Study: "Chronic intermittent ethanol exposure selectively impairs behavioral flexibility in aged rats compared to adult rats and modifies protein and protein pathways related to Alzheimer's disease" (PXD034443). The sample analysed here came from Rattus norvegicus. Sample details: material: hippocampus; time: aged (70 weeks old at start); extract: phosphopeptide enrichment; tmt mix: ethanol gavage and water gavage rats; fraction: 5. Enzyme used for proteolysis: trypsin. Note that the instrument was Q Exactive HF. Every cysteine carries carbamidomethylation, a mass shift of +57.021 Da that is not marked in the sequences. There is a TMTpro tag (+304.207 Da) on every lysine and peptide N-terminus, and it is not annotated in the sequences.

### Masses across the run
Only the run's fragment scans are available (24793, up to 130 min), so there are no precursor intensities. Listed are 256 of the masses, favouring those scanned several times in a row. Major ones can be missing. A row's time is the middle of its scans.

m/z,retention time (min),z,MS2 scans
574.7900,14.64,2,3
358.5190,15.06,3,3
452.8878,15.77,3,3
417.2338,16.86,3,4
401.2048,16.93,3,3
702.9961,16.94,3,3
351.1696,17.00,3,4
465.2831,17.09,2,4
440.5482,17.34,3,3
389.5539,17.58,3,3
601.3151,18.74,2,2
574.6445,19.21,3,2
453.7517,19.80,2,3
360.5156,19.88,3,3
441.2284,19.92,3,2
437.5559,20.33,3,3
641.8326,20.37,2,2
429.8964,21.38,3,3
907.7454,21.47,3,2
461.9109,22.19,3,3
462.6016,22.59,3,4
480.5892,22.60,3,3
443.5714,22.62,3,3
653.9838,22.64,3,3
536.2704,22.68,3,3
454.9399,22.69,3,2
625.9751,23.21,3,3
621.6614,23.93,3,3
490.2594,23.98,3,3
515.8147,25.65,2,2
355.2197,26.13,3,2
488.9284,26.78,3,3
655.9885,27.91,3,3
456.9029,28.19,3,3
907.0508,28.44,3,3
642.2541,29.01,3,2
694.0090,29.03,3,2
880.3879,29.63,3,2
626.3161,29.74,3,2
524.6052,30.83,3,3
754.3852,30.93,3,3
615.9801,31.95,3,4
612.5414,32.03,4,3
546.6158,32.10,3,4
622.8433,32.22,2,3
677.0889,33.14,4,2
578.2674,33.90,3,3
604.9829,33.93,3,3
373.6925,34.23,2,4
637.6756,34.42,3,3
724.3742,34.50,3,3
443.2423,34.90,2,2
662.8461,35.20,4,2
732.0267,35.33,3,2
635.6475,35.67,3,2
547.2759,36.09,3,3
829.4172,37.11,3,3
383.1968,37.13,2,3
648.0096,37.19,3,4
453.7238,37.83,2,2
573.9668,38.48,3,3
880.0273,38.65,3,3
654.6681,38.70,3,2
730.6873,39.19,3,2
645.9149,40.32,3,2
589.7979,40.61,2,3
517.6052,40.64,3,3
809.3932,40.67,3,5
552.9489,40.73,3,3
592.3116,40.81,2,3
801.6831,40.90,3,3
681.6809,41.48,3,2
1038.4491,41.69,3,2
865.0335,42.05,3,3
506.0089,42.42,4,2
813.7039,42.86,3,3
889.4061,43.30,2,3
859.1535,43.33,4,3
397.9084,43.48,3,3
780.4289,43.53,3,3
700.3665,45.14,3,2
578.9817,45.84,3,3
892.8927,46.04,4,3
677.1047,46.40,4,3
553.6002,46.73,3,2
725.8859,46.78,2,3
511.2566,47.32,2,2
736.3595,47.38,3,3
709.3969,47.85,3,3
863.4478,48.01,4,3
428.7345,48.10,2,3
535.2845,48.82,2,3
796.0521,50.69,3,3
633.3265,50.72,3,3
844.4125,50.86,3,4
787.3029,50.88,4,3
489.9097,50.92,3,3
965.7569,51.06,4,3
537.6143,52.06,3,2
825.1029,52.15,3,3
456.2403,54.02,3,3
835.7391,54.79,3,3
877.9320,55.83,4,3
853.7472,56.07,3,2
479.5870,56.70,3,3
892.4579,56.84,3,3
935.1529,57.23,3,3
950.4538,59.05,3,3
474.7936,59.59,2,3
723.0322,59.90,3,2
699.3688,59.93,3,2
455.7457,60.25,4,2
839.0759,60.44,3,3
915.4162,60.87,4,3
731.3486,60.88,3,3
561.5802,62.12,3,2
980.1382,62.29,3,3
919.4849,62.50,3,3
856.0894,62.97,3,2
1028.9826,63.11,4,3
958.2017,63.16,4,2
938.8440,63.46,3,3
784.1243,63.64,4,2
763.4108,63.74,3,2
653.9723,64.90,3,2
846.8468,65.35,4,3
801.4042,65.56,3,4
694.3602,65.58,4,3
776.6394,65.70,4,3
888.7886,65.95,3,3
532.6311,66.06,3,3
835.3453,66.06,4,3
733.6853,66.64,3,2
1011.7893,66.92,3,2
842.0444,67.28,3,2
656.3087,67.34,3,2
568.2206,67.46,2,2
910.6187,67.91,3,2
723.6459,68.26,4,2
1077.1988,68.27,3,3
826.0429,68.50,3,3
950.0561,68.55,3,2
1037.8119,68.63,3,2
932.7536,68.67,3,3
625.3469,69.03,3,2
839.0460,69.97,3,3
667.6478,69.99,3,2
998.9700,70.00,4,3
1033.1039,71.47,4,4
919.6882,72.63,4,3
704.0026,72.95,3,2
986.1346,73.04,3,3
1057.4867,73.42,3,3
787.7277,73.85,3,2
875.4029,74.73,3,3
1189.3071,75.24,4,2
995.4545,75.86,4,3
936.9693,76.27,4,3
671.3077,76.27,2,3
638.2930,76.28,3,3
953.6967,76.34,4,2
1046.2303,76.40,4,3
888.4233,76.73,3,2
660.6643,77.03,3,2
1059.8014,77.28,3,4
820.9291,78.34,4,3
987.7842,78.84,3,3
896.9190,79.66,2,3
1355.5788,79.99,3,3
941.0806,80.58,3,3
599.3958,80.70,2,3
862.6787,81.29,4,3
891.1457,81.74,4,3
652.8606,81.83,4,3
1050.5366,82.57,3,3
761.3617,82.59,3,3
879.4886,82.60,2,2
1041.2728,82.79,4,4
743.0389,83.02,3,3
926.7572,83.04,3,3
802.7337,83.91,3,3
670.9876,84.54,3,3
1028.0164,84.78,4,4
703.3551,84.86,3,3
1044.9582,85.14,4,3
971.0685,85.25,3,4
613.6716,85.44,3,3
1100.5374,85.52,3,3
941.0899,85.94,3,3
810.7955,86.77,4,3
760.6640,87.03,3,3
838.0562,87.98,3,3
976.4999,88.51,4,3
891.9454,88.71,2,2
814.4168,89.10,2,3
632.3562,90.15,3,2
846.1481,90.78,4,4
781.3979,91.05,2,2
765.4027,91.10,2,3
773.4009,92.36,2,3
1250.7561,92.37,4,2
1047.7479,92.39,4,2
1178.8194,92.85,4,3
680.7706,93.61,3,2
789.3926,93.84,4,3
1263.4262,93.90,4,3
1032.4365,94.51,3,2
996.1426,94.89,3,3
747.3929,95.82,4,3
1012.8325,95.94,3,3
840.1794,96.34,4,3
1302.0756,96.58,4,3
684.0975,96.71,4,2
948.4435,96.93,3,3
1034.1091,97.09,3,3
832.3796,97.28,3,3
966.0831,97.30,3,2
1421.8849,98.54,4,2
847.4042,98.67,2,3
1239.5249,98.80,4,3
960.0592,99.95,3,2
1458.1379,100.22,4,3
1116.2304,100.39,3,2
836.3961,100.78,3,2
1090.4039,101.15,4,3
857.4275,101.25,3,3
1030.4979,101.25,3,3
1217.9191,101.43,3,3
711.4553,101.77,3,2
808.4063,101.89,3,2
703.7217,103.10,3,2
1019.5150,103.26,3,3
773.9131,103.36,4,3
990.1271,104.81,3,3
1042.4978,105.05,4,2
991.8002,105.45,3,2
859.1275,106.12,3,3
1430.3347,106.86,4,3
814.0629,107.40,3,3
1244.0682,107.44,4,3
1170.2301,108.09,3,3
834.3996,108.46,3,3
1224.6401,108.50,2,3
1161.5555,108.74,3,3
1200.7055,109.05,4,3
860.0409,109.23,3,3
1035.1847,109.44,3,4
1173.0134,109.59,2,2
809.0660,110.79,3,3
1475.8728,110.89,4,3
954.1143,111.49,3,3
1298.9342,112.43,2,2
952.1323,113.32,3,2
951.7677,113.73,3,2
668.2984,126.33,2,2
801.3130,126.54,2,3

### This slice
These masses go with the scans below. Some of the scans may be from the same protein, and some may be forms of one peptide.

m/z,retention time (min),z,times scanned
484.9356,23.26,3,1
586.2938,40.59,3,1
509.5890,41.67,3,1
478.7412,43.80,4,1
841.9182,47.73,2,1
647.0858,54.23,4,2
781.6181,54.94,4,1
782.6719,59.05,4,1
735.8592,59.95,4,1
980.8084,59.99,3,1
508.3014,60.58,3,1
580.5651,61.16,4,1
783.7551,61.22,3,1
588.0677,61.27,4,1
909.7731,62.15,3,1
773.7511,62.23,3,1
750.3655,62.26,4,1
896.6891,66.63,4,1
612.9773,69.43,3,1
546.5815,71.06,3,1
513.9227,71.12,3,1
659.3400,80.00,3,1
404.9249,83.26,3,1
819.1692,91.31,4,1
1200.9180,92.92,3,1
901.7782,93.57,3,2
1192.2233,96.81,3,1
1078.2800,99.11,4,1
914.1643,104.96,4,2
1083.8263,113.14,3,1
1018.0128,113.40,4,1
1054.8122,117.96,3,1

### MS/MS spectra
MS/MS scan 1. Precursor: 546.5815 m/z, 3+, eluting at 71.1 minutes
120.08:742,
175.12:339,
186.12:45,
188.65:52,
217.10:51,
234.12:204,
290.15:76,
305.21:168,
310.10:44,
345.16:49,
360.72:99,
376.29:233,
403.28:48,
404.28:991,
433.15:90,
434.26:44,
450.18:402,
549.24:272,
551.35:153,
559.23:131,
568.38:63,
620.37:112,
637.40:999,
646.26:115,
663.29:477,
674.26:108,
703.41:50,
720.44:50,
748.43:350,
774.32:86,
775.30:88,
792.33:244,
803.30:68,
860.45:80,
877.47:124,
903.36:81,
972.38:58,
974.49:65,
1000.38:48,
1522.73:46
Suggested sequence: VFS(ph)QENVCDR [firm]
Protein: CRACD like (Cracdl, A0A8I6AQQ3)
Marked peaks: y(1) at 175.12, y(2) at 290.15, y(3) at 450.18, y(4) at 549.24, y(5) at 663.29, y(6) at 792.33, b(1) at 404.28, b(2) at 551.35, y(3)-NH3 at 433.15, y(5)-NH3 at 646.26, y(6)-H2O at 774.32, y(6)-NH3 at 775.30, y(7)-NH3 at 903.36, b(3)-H3PO4 at 620.37, b(4)-H3PO4 at 748.43, b(5)-H3PO4 at 877.47, a(1) at 376.29, immonium F at 120.08, whole tag at 305.21

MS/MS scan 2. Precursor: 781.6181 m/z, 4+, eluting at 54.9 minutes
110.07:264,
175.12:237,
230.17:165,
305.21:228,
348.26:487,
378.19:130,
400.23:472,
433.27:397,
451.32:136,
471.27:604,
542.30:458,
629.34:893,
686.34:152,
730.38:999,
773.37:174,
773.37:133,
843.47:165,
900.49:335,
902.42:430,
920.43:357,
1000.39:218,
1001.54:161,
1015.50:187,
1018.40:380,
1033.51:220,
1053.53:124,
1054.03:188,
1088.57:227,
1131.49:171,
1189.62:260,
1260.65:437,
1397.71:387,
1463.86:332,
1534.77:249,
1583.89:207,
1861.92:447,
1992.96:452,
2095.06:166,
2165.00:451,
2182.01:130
Suggested sequence: QSS(ph)DSELMAQQHHATSTGLTSAAGPAR [tentative]; QS(ph)SDSELMAQQHHATSTGLTSAAGPAR [tentative]
Protein: SH3 and multiple ankyrin repeat domains protein 3 (Shank3, Q9JLU4)
Marked peaks, assuming the first: y(1) at 175.12, y(4) at 400.23, y(5) at 471.27, y(6) at 542.30, y(7) at 629.34, y(8) at 730.38, y(9) at 843.47, y(10) at 900.49, y(11) at 1001.54, y(12) at 1088.57, y(13) at 1189.62, y(14) at 1260.65, y(15) at 1397.71, y(16) at 1534.77, y(19) at 1861.92, y(20) at 1992.96, y(21)^2+ at 1053.53, b(1) at 433.27, b(6) at 1018.40, b(7) at 1131.49, b(6)-H3PO4 at 920.43, b(6)-H2O at 1000.39, b(7)-H3PO4 at 1033.51, immonium H at 110.07, whole tag at 305.21, y(21)^2+ M+1 at 1054.03

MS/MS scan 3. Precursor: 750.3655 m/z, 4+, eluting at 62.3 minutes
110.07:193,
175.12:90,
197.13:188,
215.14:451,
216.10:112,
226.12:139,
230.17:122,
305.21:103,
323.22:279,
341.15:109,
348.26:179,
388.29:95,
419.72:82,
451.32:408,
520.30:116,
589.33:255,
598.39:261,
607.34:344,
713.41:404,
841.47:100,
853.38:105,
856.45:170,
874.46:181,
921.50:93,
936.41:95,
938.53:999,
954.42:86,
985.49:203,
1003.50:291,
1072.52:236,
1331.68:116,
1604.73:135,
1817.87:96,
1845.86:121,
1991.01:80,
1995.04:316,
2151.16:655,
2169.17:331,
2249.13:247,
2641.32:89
Suggested sequence: EIQNGT(ph)LHESDSEHVPQDFK [speculative]; EIQNGTLHESDS(ph)EHVPQDFK [speculative]; EIQNGTLHES(ph)DSEHVPQDFK [speculative]
Protein: Kinectin 1 (Ktn1, A0A8I6A4W2)
Marked peaks, assuming the first: y(1) at 451.32, y(2) at 598.39, y(3) at 713.41, y(4) at 841.47, y(5) at 938.53, y(5)-NH3 at 921.50, int. PQD at 341.15, immonium H at 110.07, whole tag at 305.21

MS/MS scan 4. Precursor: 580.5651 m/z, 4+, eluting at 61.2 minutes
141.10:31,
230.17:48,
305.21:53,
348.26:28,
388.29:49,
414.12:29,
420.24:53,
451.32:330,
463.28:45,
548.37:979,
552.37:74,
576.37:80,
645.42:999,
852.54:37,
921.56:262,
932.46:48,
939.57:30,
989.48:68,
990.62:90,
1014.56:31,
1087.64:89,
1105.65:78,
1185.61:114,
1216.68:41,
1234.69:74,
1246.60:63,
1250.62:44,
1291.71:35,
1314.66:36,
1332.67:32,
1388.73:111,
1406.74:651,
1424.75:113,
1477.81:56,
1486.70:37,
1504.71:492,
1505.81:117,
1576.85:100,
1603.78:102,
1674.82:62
Suggested sequence: DKS(ph)PSEGDVAPPK [fair]; DKSPS(ph)EGDVAPPK [speculative]
Protein: CRACD like (Cracdl, A0A8I6AQQ3)
Marked peaks, assuming the first: y(1) at 451.32, y(2) at 548.37, y(3) at 645.42, b(1) at 420.24, b(2) at 852.54, b(6) at 1332.67, b(8) at 1504.71, b(9) at 1603.78, b(10) at 1674.82, b(3)-H3PO4 at 921.56, b(5)-H3PO4 at 1105.65, b(5)-H2O at 1185.61, b(6)-H3PO4 at 1234.69, b(6)-H2O at 1314.66, b(7)-H3PO4 at 1291.71, b(8)-H3PO4 at 1406.74, b(8)-H2O at 1486.70, b(9)-H3PO4 at 1505.81, b(10)-H3PO4 at 1576.85, whole tag at 305.21

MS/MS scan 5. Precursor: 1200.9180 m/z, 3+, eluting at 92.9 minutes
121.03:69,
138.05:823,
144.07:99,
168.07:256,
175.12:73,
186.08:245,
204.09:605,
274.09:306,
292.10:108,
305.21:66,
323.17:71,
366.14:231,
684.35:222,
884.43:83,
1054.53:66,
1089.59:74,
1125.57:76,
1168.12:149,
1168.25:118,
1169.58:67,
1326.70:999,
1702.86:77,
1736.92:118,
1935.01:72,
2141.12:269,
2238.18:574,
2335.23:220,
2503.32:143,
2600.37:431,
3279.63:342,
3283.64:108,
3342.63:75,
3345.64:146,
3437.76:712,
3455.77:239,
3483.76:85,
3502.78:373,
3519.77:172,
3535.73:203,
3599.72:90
Suggested sequence: LGAEEERPGT(ph)PELAPTPM(ox)QAAAVAEPMPSPR [fair]; LGAEEERPGTPELAPT(ph)PM(ox)QAAAVAEPMPSPR [speculative]
Protein: SH3 and multiple ankyrin repeat domains protein 3 (Shank3, Q9JLU4)
Marked peaks, assuming the first: y(1) at 175.12, y(6) at 684.35, y(8) at 884.43, y(10) at 1054.53, y(11) at 1125.57, b(7) at 1089.59, y(17)-CH4SO at 1702.86, b(10)-H3PO4 at 1326.70, b(14)-H3PO4 at 1736.92, b(16)-H3PO4 at 1935.01, prec-H3PO4^3+ at 1168.25, whole tag at 305.21

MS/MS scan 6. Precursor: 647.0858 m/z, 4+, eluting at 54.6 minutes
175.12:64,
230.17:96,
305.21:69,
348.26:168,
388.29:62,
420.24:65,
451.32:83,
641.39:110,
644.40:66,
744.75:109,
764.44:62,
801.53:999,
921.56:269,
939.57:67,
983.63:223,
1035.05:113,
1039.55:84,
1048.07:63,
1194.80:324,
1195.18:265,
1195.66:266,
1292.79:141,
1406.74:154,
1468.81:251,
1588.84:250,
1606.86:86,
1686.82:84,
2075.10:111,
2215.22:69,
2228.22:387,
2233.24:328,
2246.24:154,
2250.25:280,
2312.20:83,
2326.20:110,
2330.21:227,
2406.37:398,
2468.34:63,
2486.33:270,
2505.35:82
Suggested sequence: DKS(ph)PSEGDVT(ph)PPKR [fair]; DKSPS(ph)EGDVT(ph)PPKR [speculative]
Protein: CRACD like (Cracdl, A0A8I6AQQ3)
Marked peaks, assuming the first: y(1) at 175.12, y(4) at 801.53, b(1) at 420.24, y(6)-H3PO4 at 983.63, y(11)-H3PO4 at 1468.81, b(3)-H3PO4 at 921.56, b(8)-H3PO4 at 1406.74, b(10)-H3PO4 at 1686.82, whole tag at 305.21

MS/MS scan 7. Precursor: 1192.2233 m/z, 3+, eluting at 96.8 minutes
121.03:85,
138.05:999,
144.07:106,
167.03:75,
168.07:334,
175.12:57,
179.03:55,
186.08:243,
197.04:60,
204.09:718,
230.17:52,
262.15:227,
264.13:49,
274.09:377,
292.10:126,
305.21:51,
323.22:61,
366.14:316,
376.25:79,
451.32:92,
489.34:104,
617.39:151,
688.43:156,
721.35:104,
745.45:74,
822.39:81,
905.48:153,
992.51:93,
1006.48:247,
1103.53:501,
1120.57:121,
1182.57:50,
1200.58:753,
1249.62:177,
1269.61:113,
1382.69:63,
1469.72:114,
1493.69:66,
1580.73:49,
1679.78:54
Suggested sequence: AIQAGCSQEEDSVSLQS(ph)LSPPPSTGSLSN(deam)SR [good]
Protein: Disks large-associated protein 4 (Dlgap4, P97839)
Marked peaks: y(1) at 175.12, y(2) at 262.15, y(7) at 721.35, y(8) at 822.39, y(10) at 1006.48, y(11) at 1103.53, y(12) at 1200.58, b(1) at 376.25, b(2) at 489.34, b(3) at 617.39, b(4) at 688.43, b(5) at 745.45, b(6) at 905.48, b(7) at 992.51, b(8) at 1120.57, b(9) at 1249.62, b(11) at 1493.69, b(12) at 1580.73, b(13) at 1679.78, y(12)-H2O at 1182.57, y(13)-H2O at 1269.61, y(14)-H2O at 1382.69, y(15)-H3PO4 at 1469.72, whole tag at 305.21

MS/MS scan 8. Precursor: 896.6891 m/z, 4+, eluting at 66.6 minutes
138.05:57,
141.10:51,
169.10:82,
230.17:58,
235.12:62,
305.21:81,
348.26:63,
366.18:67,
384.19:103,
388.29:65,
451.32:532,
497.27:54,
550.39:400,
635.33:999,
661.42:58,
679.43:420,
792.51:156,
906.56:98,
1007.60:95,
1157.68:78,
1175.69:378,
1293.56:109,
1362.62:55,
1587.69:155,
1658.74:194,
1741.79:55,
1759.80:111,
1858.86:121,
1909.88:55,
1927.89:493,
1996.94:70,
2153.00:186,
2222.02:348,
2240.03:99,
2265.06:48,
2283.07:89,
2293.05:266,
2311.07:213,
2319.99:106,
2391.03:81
Suggested sequence: QSDPHSMDRDGQTVS(ph)PQSAPATNLEVK [good]
Protein: Electroneutral sodium bicarbonate exchanger 1 (Slc4a8, Q6RVG2)
Marked peaks: y(1) at 451.32, y(2) at 550.39, y(3) at 679.43, y(4) at 792.51, y(5) at 906.56, y(6) at 1007.60, y(8) at 1175.69, b(3) at 635.33, b(12) at 1658.74, b(13) at 1759.80, b(14) at 1858.86, y(3)-H2O at 661.42, y(8)-H2O at 1157.68, b(13)-H2O at 1741.79, b(15)-H3PO4 at 1927.89, b(17)-H3PO4 at 2153.00, b(18)-H3PO4 at 2240.03, b(18)-H2O at 2319.99, b(19)-H3PO4 at 2311.07, b(19)-H2O at 2391.03, int. AP-CO at 141.10, int. AP at 169.10, int. PH at 235.12, int. PQSA at 384.19, int. PATNL at 497.27, whole tag at 305.21

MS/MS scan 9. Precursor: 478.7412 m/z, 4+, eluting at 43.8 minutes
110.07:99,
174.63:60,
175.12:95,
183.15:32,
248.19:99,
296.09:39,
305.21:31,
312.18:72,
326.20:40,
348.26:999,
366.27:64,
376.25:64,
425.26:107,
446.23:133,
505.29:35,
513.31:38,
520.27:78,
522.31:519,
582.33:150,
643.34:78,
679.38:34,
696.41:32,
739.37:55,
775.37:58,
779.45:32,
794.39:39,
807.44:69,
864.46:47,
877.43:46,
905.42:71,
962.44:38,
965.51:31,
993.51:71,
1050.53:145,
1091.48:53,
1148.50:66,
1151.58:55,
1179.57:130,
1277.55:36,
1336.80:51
Suggested sequence: AHS(ph)PQGEGEIPLHR [firm]
Protein: SH3 and multiple ankyrin repeat domains protein 3 (Shank3, Q9JLU4)
Marked peaks: y(1) at 175.12, y(2) at 312.18, y(3) at 425.26, y(4) at 522.31, b(1) at 376.25, b(2) at 513.31, b(5) at 905.42, b(6) at 962.44, b(7) at 1091.48, b(8) at 1148.50, b(9) at 1277.55, y(4)-NH3 at 505.29, b(3)-H3PO4 at 582.33, b(4)-H3PO4 at 679.38, b(5)-H3PO4 at 807.44, b(6)-H3PO4 at 864.46, b(7)-H3PO4 at 993.51, b(8)-H3PO4 at 1050.53, b(9)-H3PO4 at 1179.57, a(1) at 348.26, a(5) at 877.43, immonium H at 110.07, whole tag at 305.21

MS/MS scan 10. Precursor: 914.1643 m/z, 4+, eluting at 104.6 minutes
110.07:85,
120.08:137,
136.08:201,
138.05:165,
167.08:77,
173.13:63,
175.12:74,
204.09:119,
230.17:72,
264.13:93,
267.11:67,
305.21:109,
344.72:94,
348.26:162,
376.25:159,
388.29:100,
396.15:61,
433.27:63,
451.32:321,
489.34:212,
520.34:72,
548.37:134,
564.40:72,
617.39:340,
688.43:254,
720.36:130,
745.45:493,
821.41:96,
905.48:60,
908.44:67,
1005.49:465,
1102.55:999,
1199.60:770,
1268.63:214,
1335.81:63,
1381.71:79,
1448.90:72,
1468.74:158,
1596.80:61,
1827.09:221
Compared with scan 7, this peptide measures about 78.98 Da heavier. Recurring here: scan 7's b(1), b(2), b(3), b(4), b(5), b(6) and y(1).
Suggested sequence: AIQAGCS(ph)QEEDSVSLQSLS(ph)PPPSTGSLSNSR [tentative]; AIQAGCSQEEDS(ph)VSLQSLS(ph)PPPSTGSLSNSR [speculative]; AIQAGCSQEEDSVS(ph)LQSLS(ph)PPPSTGSLSNSR [speculative]
Protein: Disks large-associated protein 4 (Dlgap4, P97839)
Marked peaks, assuming the first: y(1) at 175.12, y(7) at 720.36, y(8) at 821.41, y(9) at 908.44, y(10) at 1005.49, y(11) at 1102.55, y(12) at 1199.60, b(1) at 376.25, b(2) at 489.34, b(3) at 617.39, b(4) at 688.43, b(5) at 745.45, b(6) at 905.48, y(13)-H3PO4 at 1268.63, y(14)-H3PO4 at 1381.71, y(15)-H3PO4 at 1468.74, y(16)-H3PO4 at 1596.80, a(1) at 348.26, whole tag at 305.21

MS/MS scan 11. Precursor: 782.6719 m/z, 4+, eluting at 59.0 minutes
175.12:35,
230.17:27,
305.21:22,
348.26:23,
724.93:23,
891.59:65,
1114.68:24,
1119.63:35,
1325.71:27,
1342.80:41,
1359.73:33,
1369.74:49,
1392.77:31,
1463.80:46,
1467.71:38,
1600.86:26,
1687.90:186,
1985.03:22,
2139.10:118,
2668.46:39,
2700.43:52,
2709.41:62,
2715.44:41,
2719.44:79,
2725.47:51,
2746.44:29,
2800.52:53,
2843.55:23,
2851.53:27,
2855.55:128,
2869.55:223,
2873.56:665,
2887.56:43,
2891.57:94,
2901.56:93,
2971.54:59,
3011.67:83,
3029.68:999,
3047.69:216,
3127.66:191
Suggested sequence: GPKPGS(ph)LDSHAAGQPLPRPSVSQR [good]
Protein: Phosphoinositide phospholipase C (Plch2, A0A8I6GE85)
Marked peaks: y(1) at 175.12, y(13) at 1392.77, y(14) at 1463.80, y(15) at 1600.86, y(16) at 1687.90, b(3) at 891.59, b(21)^2+ at 1369.74, y(10)-NH3 at 1119.63, y(19)-H3PO4 at 1985.03, y(21)-H3PO4 at 2139.10, y(23)-H3PO4 at 2668.46, b(6)-H3PO4 at 1114.68, b(8)-H3PO4 at 1342.80, prec at 3127.66, whole tag at 305.21

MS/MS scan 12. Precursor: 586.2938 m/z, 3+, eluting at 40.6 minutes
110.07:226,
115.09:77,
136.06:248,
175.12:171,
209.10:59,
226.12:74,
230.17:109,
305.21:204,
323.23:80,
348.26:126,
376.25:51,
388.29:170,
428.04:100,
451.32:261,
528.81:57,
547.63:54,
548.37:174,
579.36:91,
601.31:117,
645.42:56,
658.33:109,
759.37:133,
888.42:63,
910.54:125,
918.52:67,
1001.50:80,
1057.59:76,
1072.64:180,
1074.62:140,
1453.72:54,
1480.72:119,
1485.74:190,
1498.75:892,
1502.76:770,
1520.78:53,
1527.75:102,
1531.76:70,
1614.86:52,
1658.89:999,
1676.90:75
Suggested sequence: GAS(ph)RLETGPGGTNR [good]
Protein: NHS-like 2 (Nhsl2, A0ABK0LAX7)
Marked peaks: y(1) at 175.12, y(6) at 601.31, y(7) at 658.33, y(8) at 759.37, y(9) at 888.42, y(10) at 1001.50, whole tag at 305.21

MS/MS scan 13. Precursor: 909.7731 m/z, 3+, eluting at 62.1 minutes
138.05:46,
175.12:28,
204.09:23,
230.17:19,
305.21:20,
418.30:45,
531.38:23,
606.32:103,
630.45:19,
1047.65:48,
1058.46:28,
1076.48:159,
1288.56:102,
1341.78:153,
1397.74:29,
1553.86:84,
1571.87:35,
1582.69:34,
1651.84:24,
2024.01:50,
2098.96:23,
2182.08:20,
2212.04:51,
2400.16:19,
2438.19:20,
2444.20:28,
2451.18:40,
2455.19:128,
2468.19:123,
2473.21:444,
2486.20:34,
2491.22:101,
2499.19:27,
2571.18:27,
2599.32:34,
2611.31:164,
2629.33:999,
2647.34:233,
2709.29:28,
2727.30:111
Suggested sequence: ILVSSSRPQS(ph)PDHMSDASVSSR [good]
Protein: CRACD like (Cracdl, A0A8I6AQQ3)
Marked peaks: y(1) at 175.12, y(6) at 606.32, y(10) at 1076.48, y(12) at 1288.56, b(1) at 418.30, b(2) at 531.38, b(3) at 630.45, b(7) at 1047.65, b(12) at 1651.84, y(10)-H2O at 1058.46, y(15)-H3PO4 at 1582.69, y(20)-H3PO4 at 2098.96, y(21)-H3PO4 at 2212.04, b(10)-H3PO4 at 1341.78, b(12)-H3PO4 at 1553.86, b(16)-H3PO4 at 2024.01, b(18)-H3PO4 at 2182.08, prec at 2727.30, whole tag at 305.21

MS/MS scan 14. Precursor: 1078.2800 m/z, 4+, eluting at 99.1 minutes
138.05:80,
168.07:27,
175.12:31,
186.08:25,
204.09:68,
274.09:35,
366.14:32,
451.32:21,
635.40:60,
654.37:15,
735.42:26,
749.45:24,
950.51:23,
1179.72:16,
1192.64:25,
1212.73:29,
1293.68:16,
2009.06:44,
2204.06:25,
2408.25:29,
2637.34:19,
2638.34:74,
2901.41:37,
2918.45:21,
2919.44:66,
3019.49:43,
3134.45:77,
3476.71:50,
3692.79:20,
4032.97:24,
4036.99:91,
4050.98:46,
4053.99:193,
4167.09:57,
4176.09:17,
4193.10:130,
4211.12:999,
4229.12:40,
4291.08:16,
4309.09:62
Suggested sequence: TITDTNLETPS(ph)DTERQDQSVQEEELTLVVPRPER [fair]; TITDTNLETPSDT(ph)ERQDQSVQEEELTLVVPRPER [speculative]
Protein: CRACD like (Cracdl, A0A8I6AQQ3)
Marked peaks, assuming the first: y(1) at 175.12, y(5) at 654.37, y(10) at 1179.72, y(17) at 2009.06, y(20) at 2408.25, y(22) at 2638.34, b(4) at 735.42, b(6) at 950.51, b(8) at 1192.64, b(9) at 1293.68, y(25)-H3PO4 at 2919.44, b(17)-H3PO4 at 2204.06

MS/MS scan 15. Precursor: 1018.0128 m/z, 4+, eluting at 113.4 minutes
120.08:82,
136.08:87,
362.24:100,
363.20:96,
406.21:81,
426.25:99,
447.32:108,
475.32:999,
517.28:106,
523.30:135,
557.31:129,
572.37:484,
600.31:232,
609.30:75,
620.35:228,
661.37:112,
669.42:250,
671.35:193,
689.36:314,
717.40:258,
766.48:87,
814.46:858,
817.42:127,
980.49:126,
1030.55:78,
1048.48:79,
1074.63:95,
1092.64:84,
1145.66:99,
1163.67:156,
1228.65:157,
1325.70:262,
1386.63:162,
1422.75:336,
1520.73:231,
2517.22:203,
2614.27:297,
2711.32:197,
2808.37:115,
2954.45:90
Suggested sequence: GIPPPPQTAPPPPPAPYYFDSGPPPTFS(ph)PPPPPPGR [firm]
Protein: SH3 and multiple ankyrin repeat domains protein 3 (Shank3, Q9JLU4)
Marked peaks: y(4) at 426.25, y(5) at 523.30, y(6) at 620.35, y(7) at 717.40, y(8) at 814.46, y(14) at 1520.73, b(1) at 362.24, b(2) at 475.32, b(3) at 572.37, b(4) at 669.42, b(5) at 766.48, b(8) at 1092.64, b(9) at 1163.67, y(10)-H3PO4 at 1030.55, y(12)-H3PO4 at 1228.65, y(13)-H3PO4 at 1325.70, y(14)-H3PO4 at 1422.75, y(24)-H3PO4 at 2517.22, y(25)-H3PO4 at 2614.27, y(26)-H3PO4 at 2711.32, y(27)-H3PO4 at 2808.37, b(8)-H2O at 1074.63, b(9)-H2O at 1145.66, a(2) at 447.32, int. APPP at 363.20, int. PPPPQ at 517.28, int. PPPPPA at 557.31, immonium F at 120.08, immonium Y at 136.08

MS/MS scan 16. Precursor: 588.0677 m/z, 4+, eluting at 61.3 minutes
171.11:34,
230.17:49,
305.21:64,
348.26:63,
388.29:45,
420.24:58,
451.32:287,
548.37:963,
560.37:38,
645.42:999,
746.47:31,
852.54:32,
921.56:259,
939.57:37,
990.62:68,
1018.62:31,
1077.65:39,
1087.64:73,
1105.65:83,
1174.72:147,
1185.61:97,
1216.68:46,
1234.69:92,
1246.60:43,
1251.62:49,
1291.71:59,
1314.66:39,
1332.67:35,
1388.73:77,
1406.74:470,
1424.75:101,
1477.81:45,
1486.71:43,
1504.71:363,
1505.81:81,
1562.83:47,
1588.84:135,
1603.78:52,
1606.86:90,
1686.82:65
Suggested sequence: DKS(ph)PSEGDVTPPK [fair]; DKSPS(ph)EGDVTPPK [speculative]
Protein: CRACD like (Cracdl, A0A8I6AQQ3)
Marked peaks, assuming the first: y(1) at 451.32, y(2) at 548.37, y(3) at 645.42, y(4) at 746.47, b(1) at 420.24, b(2) at 852.54, b(6) at 1332.67, b(8) at 1504.71, b(9) at 1603.78, b(3)-H3PO4 at 921.56, b(4)-H3PO4 at 1018.62, b(5)-H3PO4 at 1105.65, b(5)-H2O at 1185.61, b(6)-H3PO4 at 1234.69, b(6)-H2O at 1314.66, b(7)-H3PO4 at 1291.71, b(8)-H3PO4 at 1406.74, b(8)-H2O at 1486.71, b(9)-H3PO4 at 1505.81, b(10)-H3PO4 at 1606.86, b(10)-H2O at 1686.82, whole tag at 305.21

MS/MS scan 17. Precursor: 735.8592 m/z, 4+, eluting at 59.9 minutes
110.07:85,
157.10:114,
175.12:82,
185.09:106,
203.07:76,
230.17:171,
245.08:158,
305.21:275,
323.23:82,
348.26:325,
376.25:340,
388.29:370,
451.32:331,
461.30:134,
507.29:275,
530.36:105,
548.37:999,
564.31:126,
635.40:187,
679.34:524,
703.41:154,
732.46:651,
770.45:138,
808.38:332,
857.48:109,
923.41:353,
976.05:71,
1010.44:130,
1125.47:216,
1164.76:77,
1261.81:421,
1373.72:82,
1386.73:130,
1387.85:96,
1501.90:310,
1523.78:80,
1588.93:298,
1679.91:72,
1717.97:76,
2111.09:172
Suggested sequence: AMGDEDSDESGGGS(ph)PKPSPK [good]
Protein: Disks large-associated protein 4 (Dlgap4, P97839)
Marked peaks: y(1) at 451.32, y(2) at 548.37, y(3) at 635.40, y(4) at 732.46, y(5) at 1164.76, y(6) at 1261.81, b(1) at 376.25, b(2) at 507.29, b(3) at 564.31, b(4) at 679.34, b(5) at 808.38, b(6) at 923.41, b(7) at 1010.44, b(8) at 1125.47, y(2)-H2O at 530.36, y(8)-H3PO4 at 1387.85, y(10)-H3PO4 at 1501.90, y(11)-H3PO4 at 1588.93, y(12)-H3PO4 at 1717.97, a(1) at 348.26, int. PS-CO at 157.10, int. PS at 185.09, int. DS at 203.07, int. DE at 245.08, whole tag at 305.21

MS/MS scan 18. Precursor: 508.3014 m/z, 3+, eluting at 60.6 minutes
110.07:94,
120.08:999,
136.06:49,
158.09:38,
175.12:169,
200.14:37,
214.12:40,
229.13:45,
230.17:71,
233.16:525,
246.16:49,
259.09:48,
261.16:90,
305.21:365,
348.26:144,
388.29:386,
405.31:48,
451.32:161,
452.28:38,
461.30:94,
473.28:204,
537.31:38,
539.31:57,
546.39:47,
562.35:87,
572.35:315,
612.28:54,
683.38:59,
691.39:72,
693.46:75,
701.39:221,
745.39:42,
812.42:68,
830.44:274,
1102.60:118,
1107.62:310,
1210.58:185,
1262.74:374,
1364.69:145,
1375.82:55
Suggested sequence: no confident match

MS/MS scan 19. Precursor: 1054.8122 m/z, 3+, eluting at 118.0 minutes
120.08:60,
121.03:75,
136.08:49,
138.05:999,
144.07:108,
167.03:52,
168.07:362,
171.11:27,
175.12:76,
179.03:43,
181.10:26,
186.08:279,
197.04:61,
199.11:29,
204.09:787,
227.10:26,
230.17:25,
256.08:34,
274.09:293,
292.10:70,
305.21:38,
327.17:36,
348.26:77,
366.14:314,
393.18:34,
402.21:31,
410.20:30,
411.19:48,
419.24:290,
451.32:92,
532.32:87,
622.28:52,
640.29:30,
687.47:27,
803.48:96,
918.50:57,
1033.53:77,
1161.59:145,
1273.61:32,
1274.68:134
Suggested sequence: no reliable match

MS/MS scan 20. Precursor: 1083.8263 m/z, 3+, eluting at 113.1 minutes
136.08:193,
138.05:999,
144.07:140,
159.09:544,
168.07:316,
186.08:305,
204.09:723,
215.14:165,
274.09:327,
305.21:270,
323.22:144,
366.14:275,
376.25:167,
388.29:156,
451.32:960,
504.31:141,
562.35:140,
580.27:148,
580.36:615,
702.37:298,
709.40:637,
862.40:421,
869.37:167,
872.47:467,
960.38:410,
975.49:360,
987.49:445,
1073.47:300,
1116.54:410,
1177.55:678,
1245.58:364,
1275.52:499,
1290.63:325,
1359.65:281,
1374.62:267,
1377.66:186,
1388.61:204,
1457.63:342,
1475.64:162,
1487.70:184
Suggested sequence: AQS(ph)ECLSDLSWTLEEEDYEEK [firm]
Protein: CRACD like (Cracdl, A0A8I6AQQ3)
Marked peaks: y(1) at 451.32, y(2) at 580.36, y(3) at 709.40, y(4) at 872.47, y(5) at 987.49, y(6) at 1116.54, y(7) at 1245.58, y(8) at 1374.62, y(9) at 1487.70, b(1) at 376.25, b(2) at 504.31, b(5) at 960.38, b(6) at 1073.47, b(8) at 1275.52, b(9) at 1388.61, b(10) at 1475.64, y(2)-H2O at 562.35, b(4)-H3PO4 at 702.37, b(5)-H3PO4 at 862.40, b(6)-H3PO4 at 975.49, b(8)-H3PO4 at 1177.55, b(9)-H3PO4 at 1290.63, b(10)-H3PO4 at 1377.66, b(10)-H2O at 1457.63, int. TL at 215.14, immonium Y at 136.08, immonium W at 159.09, whole tag at 305.21

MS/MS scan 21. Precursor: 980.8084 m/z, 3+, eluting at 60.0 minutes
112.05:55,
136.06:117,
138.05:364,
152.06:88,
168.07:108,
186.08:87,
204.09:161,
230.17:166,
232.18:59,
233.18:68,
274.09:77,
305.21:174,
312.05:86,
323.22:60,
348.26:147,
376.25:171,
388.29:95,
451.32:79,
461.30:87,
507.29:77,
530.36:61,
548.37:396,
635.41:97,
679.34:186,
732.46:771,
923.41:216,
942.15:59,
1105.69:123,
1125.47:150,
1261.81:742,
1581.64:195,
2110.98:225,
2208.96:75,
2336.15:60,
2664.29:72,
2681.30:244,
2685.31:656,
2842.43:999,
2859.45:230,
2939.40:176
The same neutral mass as scan 17, in a different charge state and at about the same time. The peaks in common include scan 17's b(4), b(6), b(8), y(1), y(2), y(3), y(4) and y(6).
Suggested sequence: AMGDEDSDESGGGS(ph)PKPSPK [good]; AMGDEDSDES(ph)GGGSPKPSPK [speculative]
Protein: Disks large-associated protein 4 (Dlgap4, P97839)
Marked peaks, assuming the first: y(1) at 451.32, y(2) at 548.37, y(3) at 635.41, y(4) at 732.46, y(6) at 1261.81, b(1) at 376.25, b(2) at 507.29, b(4) at 679.34, b(6) at 923.41, b(8) at 1125.47, b(16) at 2208.96, y(2)-H2O at 530.36, y(18)-H3PO4 at 2336.15, b(14)-H3PO4 at 1581.64, b(16)-H3PO4 at 2110.98, a(1) at 348.26, whole tag at 305.21

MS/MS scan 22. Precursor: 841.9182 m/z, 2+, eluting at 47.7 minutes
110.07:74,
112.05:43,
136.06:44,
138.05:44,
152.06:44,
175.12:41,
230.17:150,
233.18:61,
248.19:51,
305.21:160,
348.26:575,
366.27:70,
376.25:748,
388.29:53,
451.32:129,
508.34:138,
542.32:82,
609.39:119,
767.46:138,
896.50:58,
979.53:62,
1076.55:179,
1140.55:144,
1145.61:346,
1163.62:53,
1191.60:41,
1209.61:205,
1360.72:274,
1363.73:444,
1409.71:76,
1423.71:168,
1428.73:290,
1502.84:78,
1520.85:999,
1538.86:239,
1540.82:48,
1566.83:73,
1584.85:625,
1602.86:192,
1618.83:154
Suggested sequence: APS(ph)M(ox)EGTTGK [firm]
Protein: Disks large-associated protein 4 (Dlgap4, P97839)
Marked peaks: y(1) at 451.32, y(2) at 508.34, y(3) at 609.39, y(5) at 767.46, y(6) at 896.50, b(1) at 376.25, y(7)-CH4SO at 979.53, y(9)-H3PO4 at 1209.61, b(3)-H3PO4 at 542.32, a(1) at 348.26, whole tag at 305.21

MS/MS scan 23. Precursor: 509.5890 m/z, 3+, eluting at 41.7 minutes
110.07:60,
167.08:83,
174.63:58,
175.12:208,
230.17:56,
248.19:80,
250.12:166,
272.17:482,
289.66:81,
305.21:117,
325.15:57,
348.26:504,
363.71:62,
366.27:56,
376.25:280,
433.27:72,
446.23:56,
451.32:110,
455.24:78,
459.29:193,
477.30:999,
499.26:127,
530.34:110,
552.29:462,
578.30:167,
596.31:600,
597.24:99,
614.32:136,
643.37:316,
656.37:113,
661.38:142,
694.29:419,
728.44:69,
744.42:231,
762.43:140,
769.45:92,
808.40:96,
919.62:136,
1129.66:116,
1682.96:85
Suggested sequence: ATPSTAPGTS(ph)PR [good]
Protein: Arf-GAP with GTPase, ANK repeat and PH domain-containing protein 3 (Agap3, A0A0G2K2D4)
Marked peaks: y(1) at 175.12, y(2) at 272.17, y(5) at 597.24, y(6) at 694.29, b(1) at 376.25, b(2) at 477.30, b(4) at 661.38, b(5) at 762.43, y(5)-H3PO4 at 499.26, y(6)-H3PO4 at 596.31, b(2)-H2O at 459.29, b(4)-H2O at 643.37, b(5)-H2O at 744.42, a(1) at 348.26, whole tag at 305.21

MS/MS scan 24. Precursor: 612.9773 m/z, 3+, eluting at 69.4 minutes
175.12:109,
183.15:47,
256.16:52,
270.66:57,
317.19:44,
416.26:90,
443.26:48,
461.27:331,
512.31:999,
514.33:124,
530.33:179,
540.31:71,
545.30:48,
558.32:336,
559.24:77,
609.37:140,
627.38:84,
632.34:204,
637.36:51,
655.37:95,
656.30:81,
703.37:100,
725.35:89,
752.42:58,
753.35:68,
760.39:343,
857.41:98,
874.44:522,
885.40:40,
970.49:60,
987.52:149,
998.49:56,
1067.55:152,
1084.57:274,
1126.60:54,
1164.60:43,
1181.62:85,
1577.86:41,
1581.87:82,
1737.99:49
Suggested sequence: SS(ph)PPPLNGASEVAAR [tentative]; S(ph)SPPPLNGASEVAAR [tentative]
Protein: Protein C-mannosyl-transferase DPY19L1 (Dpy19l1, D4AD75)
Marked peaks, assuming the first: y(1) at 175.12, y(3) at 317.19, y(4) at 416.26, y(5) at 545.30, y(6) at 632.34, y(7) at 703.37, y(8) at 760.39, y(9) at 874.44, y(10) at 987.52, y(11) at 1084.57, y(12) at 1181.62, b(2) at 559.24, b(3) at 656.30, b(4) at 753.35, y(9)-NH3 at 857.41, y(10)-NH3 at 970.49, y(11)-NH3 at 1067.55, y(12)-NH3 at 1164.60, b(2)-H3PO4 at 461.27, b(3)-H3PO4 at 558.32, b(4)-H3PO4 at 655.37, b(5)-H3PO4 at 752.42, a(4) at 725.35

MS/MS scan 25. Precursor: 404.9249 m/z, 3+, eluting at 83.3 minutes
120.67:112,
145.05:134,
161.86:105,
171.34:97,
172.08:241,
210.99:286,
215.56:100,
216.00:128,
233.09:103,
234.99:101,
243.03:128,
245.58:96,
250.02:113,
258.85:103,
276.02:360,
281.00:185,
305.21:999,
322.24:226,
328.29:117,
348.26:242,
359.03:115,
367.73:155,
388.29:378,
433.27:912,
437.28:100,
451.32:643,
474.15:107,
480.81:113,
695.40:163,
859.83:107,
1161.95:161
Suggested sequence: none found

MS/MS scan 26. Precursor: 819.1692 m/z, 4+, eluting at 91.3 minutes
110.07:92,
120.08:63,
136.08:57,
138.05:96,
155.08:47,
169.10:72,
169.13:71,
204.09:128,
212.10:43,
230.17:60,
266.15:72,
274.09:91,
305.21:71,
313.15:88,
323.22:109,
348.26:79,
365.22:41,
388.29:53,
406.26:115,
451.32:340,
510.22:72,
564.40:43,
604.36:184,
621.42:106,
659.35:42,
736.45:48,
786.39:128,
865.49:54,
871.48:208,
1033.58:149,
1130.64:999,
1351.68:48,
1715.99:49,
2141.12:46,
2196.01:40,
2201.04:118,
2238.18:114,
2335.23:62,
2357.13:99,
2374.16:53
Suggested sequence: TPTPST(ph)PGDTQPNTPAPVPPAEDGIK [tentative]; TPTPS(ph)TPGDTQPNTPAPVPPAEDGIK [speculative]; TPTPSTPGDTQPNT(ph)PAPVPPAEDGIK [speculative]
Protein: Chromodomain-helicase-DNA-binding protein 4 (Chd4, E9PU01)
Marked peaks, assuming the first: y(1) at 451.32, y(2) at 564.40, y(3) at 621.42, y(4) at 736.45, y(5) at 865.49, y(7) at 1033.58, y(8) at 1130.64, b(1) at 406.26, b(3) at 604.36, b(6)-H3PO4 at 871.48, int. PG at 155.08, int. PA at 169.10, int. PN at 212.10, int. PAP at 266.15, int. PNT at 313.15, int. PAPV at 365.22, int. PPAED at 510.22, whole tag at 305.21

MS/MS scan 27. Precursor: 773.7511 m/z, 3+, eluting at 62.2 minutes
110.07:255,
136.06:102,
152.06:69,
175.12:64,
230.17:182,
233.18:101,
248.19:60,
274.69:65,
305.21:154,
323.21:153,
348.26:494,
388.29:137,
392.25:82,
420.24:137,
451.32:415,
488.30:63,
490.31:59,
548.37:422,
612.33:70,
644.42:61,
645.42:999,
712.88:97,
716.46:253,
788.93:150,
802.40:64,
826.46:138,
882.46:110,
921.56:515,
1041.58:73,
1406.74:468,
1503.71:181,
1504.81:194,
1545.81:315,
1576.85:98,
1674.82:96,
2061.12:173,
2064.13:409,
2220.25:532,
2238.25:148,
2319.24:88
Suggested sequence: DKS(ph)PSEGDVAPPK [good]; DKSPS(ph)EGDVAPPK [speculative]
Protein: CRACD like (Cracdl, A0A8I6AQQ3)
Marked peaks, assuming the first: y(1) at 451.32, y(2) at 548.37, y(2)^2+ at 274.69, y(3) at 645.42, y(3)^2+ at 323.21, y(4) at 716.46, b(1) at 420.24, b(9)^2+ at 802.40, b(10) at 1674.82, b(3)-H3PO4 at 921.56, b(8)-H3PO4 at 1406.74, b(10)-H3PO4 at 1576.85, b(10)-H3PO4^2+ at 788.93, a(1) at 392.25, prec at 2319.24, whole tag at 305.21

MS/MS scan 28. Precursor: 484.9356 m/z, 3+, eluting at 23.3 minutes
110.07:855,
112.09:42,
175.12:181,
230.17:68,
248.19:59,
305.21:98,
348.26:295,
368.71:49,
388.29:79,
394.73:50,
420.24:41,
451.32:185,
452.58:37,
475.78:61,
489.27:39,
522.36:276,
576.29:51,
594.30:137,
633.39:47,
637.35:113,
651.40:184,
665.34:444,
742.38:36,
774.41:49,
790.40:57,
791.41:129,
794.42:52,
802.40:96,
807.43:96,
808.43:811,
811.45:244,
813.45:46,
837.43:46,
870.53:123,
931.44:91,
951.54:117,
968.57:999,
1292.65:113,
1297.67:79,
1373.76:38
Suggested sequence: DSSAHEAK [firm]
Protein: CRACD like (Cracdl, A0A8I6AQQ3)
Marked peaks: y(1) at 451.32, y(2) at 522.36, y(3) at 651.40, y(4)^2+ at 394.73, b(1) at 420.24, b(3) at 594.30, b(4) at 665.34, b(5) at 802.40, b(6) at 931.44, y(3)-H2O at 633.39, b(3)-H2O at 576.29, a(4) at 637.35, a(5) at 774.41, immonium H at 110.07, whole tag at 305.21

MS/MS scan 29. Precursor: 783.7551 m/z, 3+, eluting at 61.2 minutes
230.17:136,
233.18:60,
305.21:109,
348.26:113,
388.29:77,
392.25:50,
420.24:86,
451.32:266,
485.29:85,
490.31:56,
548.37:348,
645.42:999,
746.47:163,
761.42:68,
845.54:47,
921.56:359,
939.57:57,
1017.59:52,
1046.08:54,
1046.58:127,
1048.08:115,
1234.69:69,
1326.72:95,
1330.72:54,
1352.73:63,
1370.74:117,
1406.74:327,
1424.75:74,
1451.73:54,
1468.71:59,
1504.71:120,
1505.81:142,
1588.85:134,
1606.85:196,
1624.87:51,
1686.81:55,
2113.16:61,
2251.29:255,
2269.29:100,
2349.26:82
Suggested sequence: DKS(ph)PSEGDVTPPK [good]; DKSPS(ph)EGDVTPPK [speculative]
Protein: CRACD like (Cracdl, A0A8I6AQQ3)
Marked peaks, assuming the first: y(1) at 451.32, y(2) at 548.37, y(3) at 645.42, y(4) at 746.47, y(5) at 845.54, y(7) at 1017.59, y(10) at 1330.72, b(1) at 420.24, b(8) at 1504.71, b(3)-H3PO4 at 921.56, b(6)-H3PO4 at 1234.69, b(8)-H3PO4 at 1406.74, b(9)-H3PO4 at 1505.81, b(10)-H3PO4 at 1606.85, b(10)-H2O at 1686.81, a(1) at 392.25, prec at 2349.26, whole tag at 305.21

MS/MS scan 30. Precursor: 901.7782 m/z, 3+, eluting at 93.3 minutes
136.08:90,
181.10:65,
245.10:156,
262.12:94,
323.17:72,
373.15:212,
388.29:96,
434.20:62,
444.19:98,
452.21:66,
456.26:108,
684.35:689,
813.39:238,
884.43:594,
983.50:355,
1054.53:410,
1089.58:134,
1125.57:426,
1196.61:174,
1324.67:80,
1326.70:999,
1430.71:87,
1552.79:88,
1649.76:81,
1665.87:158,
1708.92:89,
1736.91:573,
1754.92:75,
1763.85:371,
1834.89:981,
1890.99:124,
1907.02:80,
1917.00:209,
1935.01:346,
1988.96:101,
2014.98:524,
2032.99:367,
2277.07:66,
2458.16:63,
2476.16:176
Suggested sequence: GTPELAPT(ph)PMQAAAVAEPMPSPR [tentative]; GT(ph)PELAPTPMQAAAVAEPMPSPR [speculative]
Protein: SH3 and multiple ankyrin repeat domains protein 3 (Shank3, Q9JLU4)
Marked peaks, assuming the first: y(4) at 456.26, y(6) at 684.35, y(7) at 813.39, y(8) at 884.43, y(9) at 983.50, y(10) at 1054.53, y(11) at 1125.57, y(12) at 1196.61, y(13) at 1324.67, y(8)-NH3^2+ at 434.20

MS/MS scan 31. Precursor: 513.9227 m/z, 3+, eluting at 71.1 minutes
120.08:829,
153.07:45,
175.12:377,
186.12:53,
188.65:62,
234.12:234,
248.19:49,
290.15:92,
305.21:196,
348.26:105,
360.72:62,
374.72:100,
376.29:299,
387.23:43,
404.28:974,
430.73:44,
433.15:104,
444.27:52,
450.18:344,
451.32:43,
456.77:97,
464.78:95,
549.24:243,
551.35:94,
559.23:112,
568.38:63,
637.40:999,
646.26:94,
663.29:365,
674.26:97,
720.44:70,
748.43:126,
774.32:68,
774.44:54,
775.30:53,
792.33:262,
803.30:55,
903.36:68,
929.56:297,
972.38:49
Against scan 1, this peptide measures about 97.98 Da lighter. Recurring here: that scan's b(1), b(2), y(1), y(2), y(3), y(4), y(5) and y(6).
Suggested sequence: VFS(-h2o)QENVCDR [good]
Protein: CRACD like (Cracdl, A0A8I6AQQ3)
Marked peaks: y(1) at 175.12, y(2) at 290.15, y(3) at 450.18, y(4) at 549.24, y(5) at 663.29, y(6) at 792.33, b(1) at 404.28, b(2) at 551.35, b(4) at 748.43, y(3)-NH3 at 433.15, y(5)-NH3 at 646.26, y(6)-H2O at 774.32, y(6)-NH3 at 775.30, y(7)-NH3 at 903.36, y(8)-NH3 at 972.38, a(1) at 376.29, a(4) at 720.44, immonium F at 120.08, whole tag at 305.21

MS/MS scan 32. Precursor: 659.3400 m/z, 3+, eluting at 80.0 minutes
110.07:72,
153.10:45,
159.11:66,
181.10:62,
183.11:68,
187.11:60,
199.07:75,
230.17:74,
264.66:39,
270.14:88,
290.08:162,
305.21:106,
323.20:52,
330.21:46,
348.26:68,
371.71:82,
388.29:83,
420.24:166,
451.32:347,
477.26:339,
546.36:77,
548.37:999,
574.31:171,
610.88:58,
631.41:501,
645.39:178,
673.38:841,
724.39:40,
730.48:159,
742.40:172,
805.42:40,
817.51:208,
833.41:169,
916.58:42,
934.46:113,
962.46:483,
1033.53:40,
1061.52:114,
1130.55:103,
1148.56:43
Suggested sequence: unknown

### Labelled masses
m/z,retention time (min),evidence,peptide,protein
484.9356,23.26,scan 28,DSSAHEAK,Cracdl
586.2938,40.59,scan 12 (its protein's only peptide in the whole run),GAS(ph)RLETGPGGTNR,Nhsl2 (rests on one peptide)
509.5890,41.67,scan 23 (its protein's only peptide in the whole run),ATPSTAPGTS(ph)PR,Agap3 (rests on one peptide)
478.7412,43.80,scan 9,AHS(ph)PQGEGEIPLHR,Shank3
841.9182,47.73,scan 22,APS(ph)M(ox)EGTTGK,Dlgap4
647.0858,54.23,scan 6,DKS(ph)PSEGDVT(ph)PPKR (site uncertain),Cracdl
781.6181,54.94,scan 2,QSS(ph)DSELMAQQHHATSTGLTSAAGPAR (site uncertain),Shank3
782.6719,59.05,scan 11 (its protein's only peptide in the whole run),GPKPGS(ph)LDSHAAGQPLPRPSVSQR,Plch2 (rests on one peptide)
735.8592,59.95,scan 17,AMGDEDSDESGGGS(ph)PKPSPK,Dlgap4
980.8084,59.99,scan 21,AMGDEDSDESGGGS(ph)PKPSPK (site uncertain),Dlgap4
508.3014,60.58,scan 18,not assigned,-
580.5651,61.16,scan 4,DKS(ph)PSEGDVAPPK (site uncertain),Cracdl
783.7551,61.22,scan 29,DKS(ph)PSEGDVTPPK (site uncertain),Cracdl
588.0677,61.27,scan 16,DKS(ph)PSEGDVTPPK (site uncertain),Cracdl
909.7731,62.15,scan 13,ILVSSSRPQS(ph)PDHMSDASVSSR,Cracdl
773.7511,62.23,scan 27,DKS(ph)PSEGDVAPPK (site uncertain),Cracdl
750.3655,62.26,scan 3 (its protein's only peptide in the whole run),EIQNGT(ph)LHESDSEHVPQDFK (site uncertain),Ktn1 (rests on one peptide)
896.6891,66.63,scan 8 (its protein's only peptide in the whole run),QSDPHSMDRDGQTVS(ph)PQSAPATNLEVK,Slc4a8 (rests on one peptide)
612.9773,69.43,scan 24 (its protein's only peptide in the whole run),SS(ph)PPPLNGASEVAAR (site uncertain),Dpy19l1 (rests on one peptide)
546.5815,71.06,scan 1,VFS(ph)QENVCDR,Cracdl
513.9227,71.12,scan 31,VFS(-h2o)QENVCDR,Cracdl
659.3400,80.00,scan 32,not assigned,-
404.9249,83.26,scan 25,not assigned,-
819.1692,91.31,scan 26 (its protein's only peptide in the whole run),TPTPST(ph)PGDTQPNTPAPVPPAEDGIK (site uncertain),Chd4 (rests on one peptide)
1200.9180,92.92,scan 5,LGAEEERPGT(ph)PELAPTPM(ox)QAAAVAEPMPSPR (site uncertain),Shank3
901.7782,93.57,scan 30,GTPELAPT(ph)PMQAAAVAEPMPSPR (site uncertain),Shank3
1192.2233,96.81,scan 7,AIQAGCSQEEDSVSLQS(ph)LSPPPSTGSLSN(deam)SR,Dlgap4
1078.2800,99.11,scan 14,TITDTNLETPS(ph)DTERQDQSVQEEELTLVVPRPER (site uncertain),Cracdl
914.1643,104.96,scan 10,AIQAGCS(ph)QEEDSVSLQSLS(ph)PPPSTGSLSNSR (site uncertain),Dlgap4
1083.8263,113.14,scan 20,AQS(ph)ECLSDLSWTLEEEDYEEK,Cracdl
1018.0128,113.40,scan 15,GIPPPPQTAPPPPPAPYYFDSGPPPTFS(ph)PPPPPPGR,Shank3
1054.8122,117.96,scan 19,not assigned,-

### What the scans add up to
- Scans 1, 4, 6, 13, 14, 16, 20, 27, 28, 29 and 31: 8 peptides of CRACD like (Cracdl, A0A8I6AQQ3). These scans cover residues 138-147, 207-228, 278-298, 511-523, 574-587, 650-683 and 889-896 of its 1160 residues.
- Scans 2, 5, 9, 15 and 30: 5 peptides of SH3 and multiple ankyrin repeat domains protein 3 (Shank3, Q9JLU4). These scans cover residues 480-493, 811-846, 1226-1256 and 1437-1463 of its 1740 residues.
- Scans 7, 10, 17, 21 and 22: 3 peptides of Disks large-associated protein 4 (Dlgap4, P97839). These scans cover residues 154-163, 371-390 and 516-546 of its 992 residues.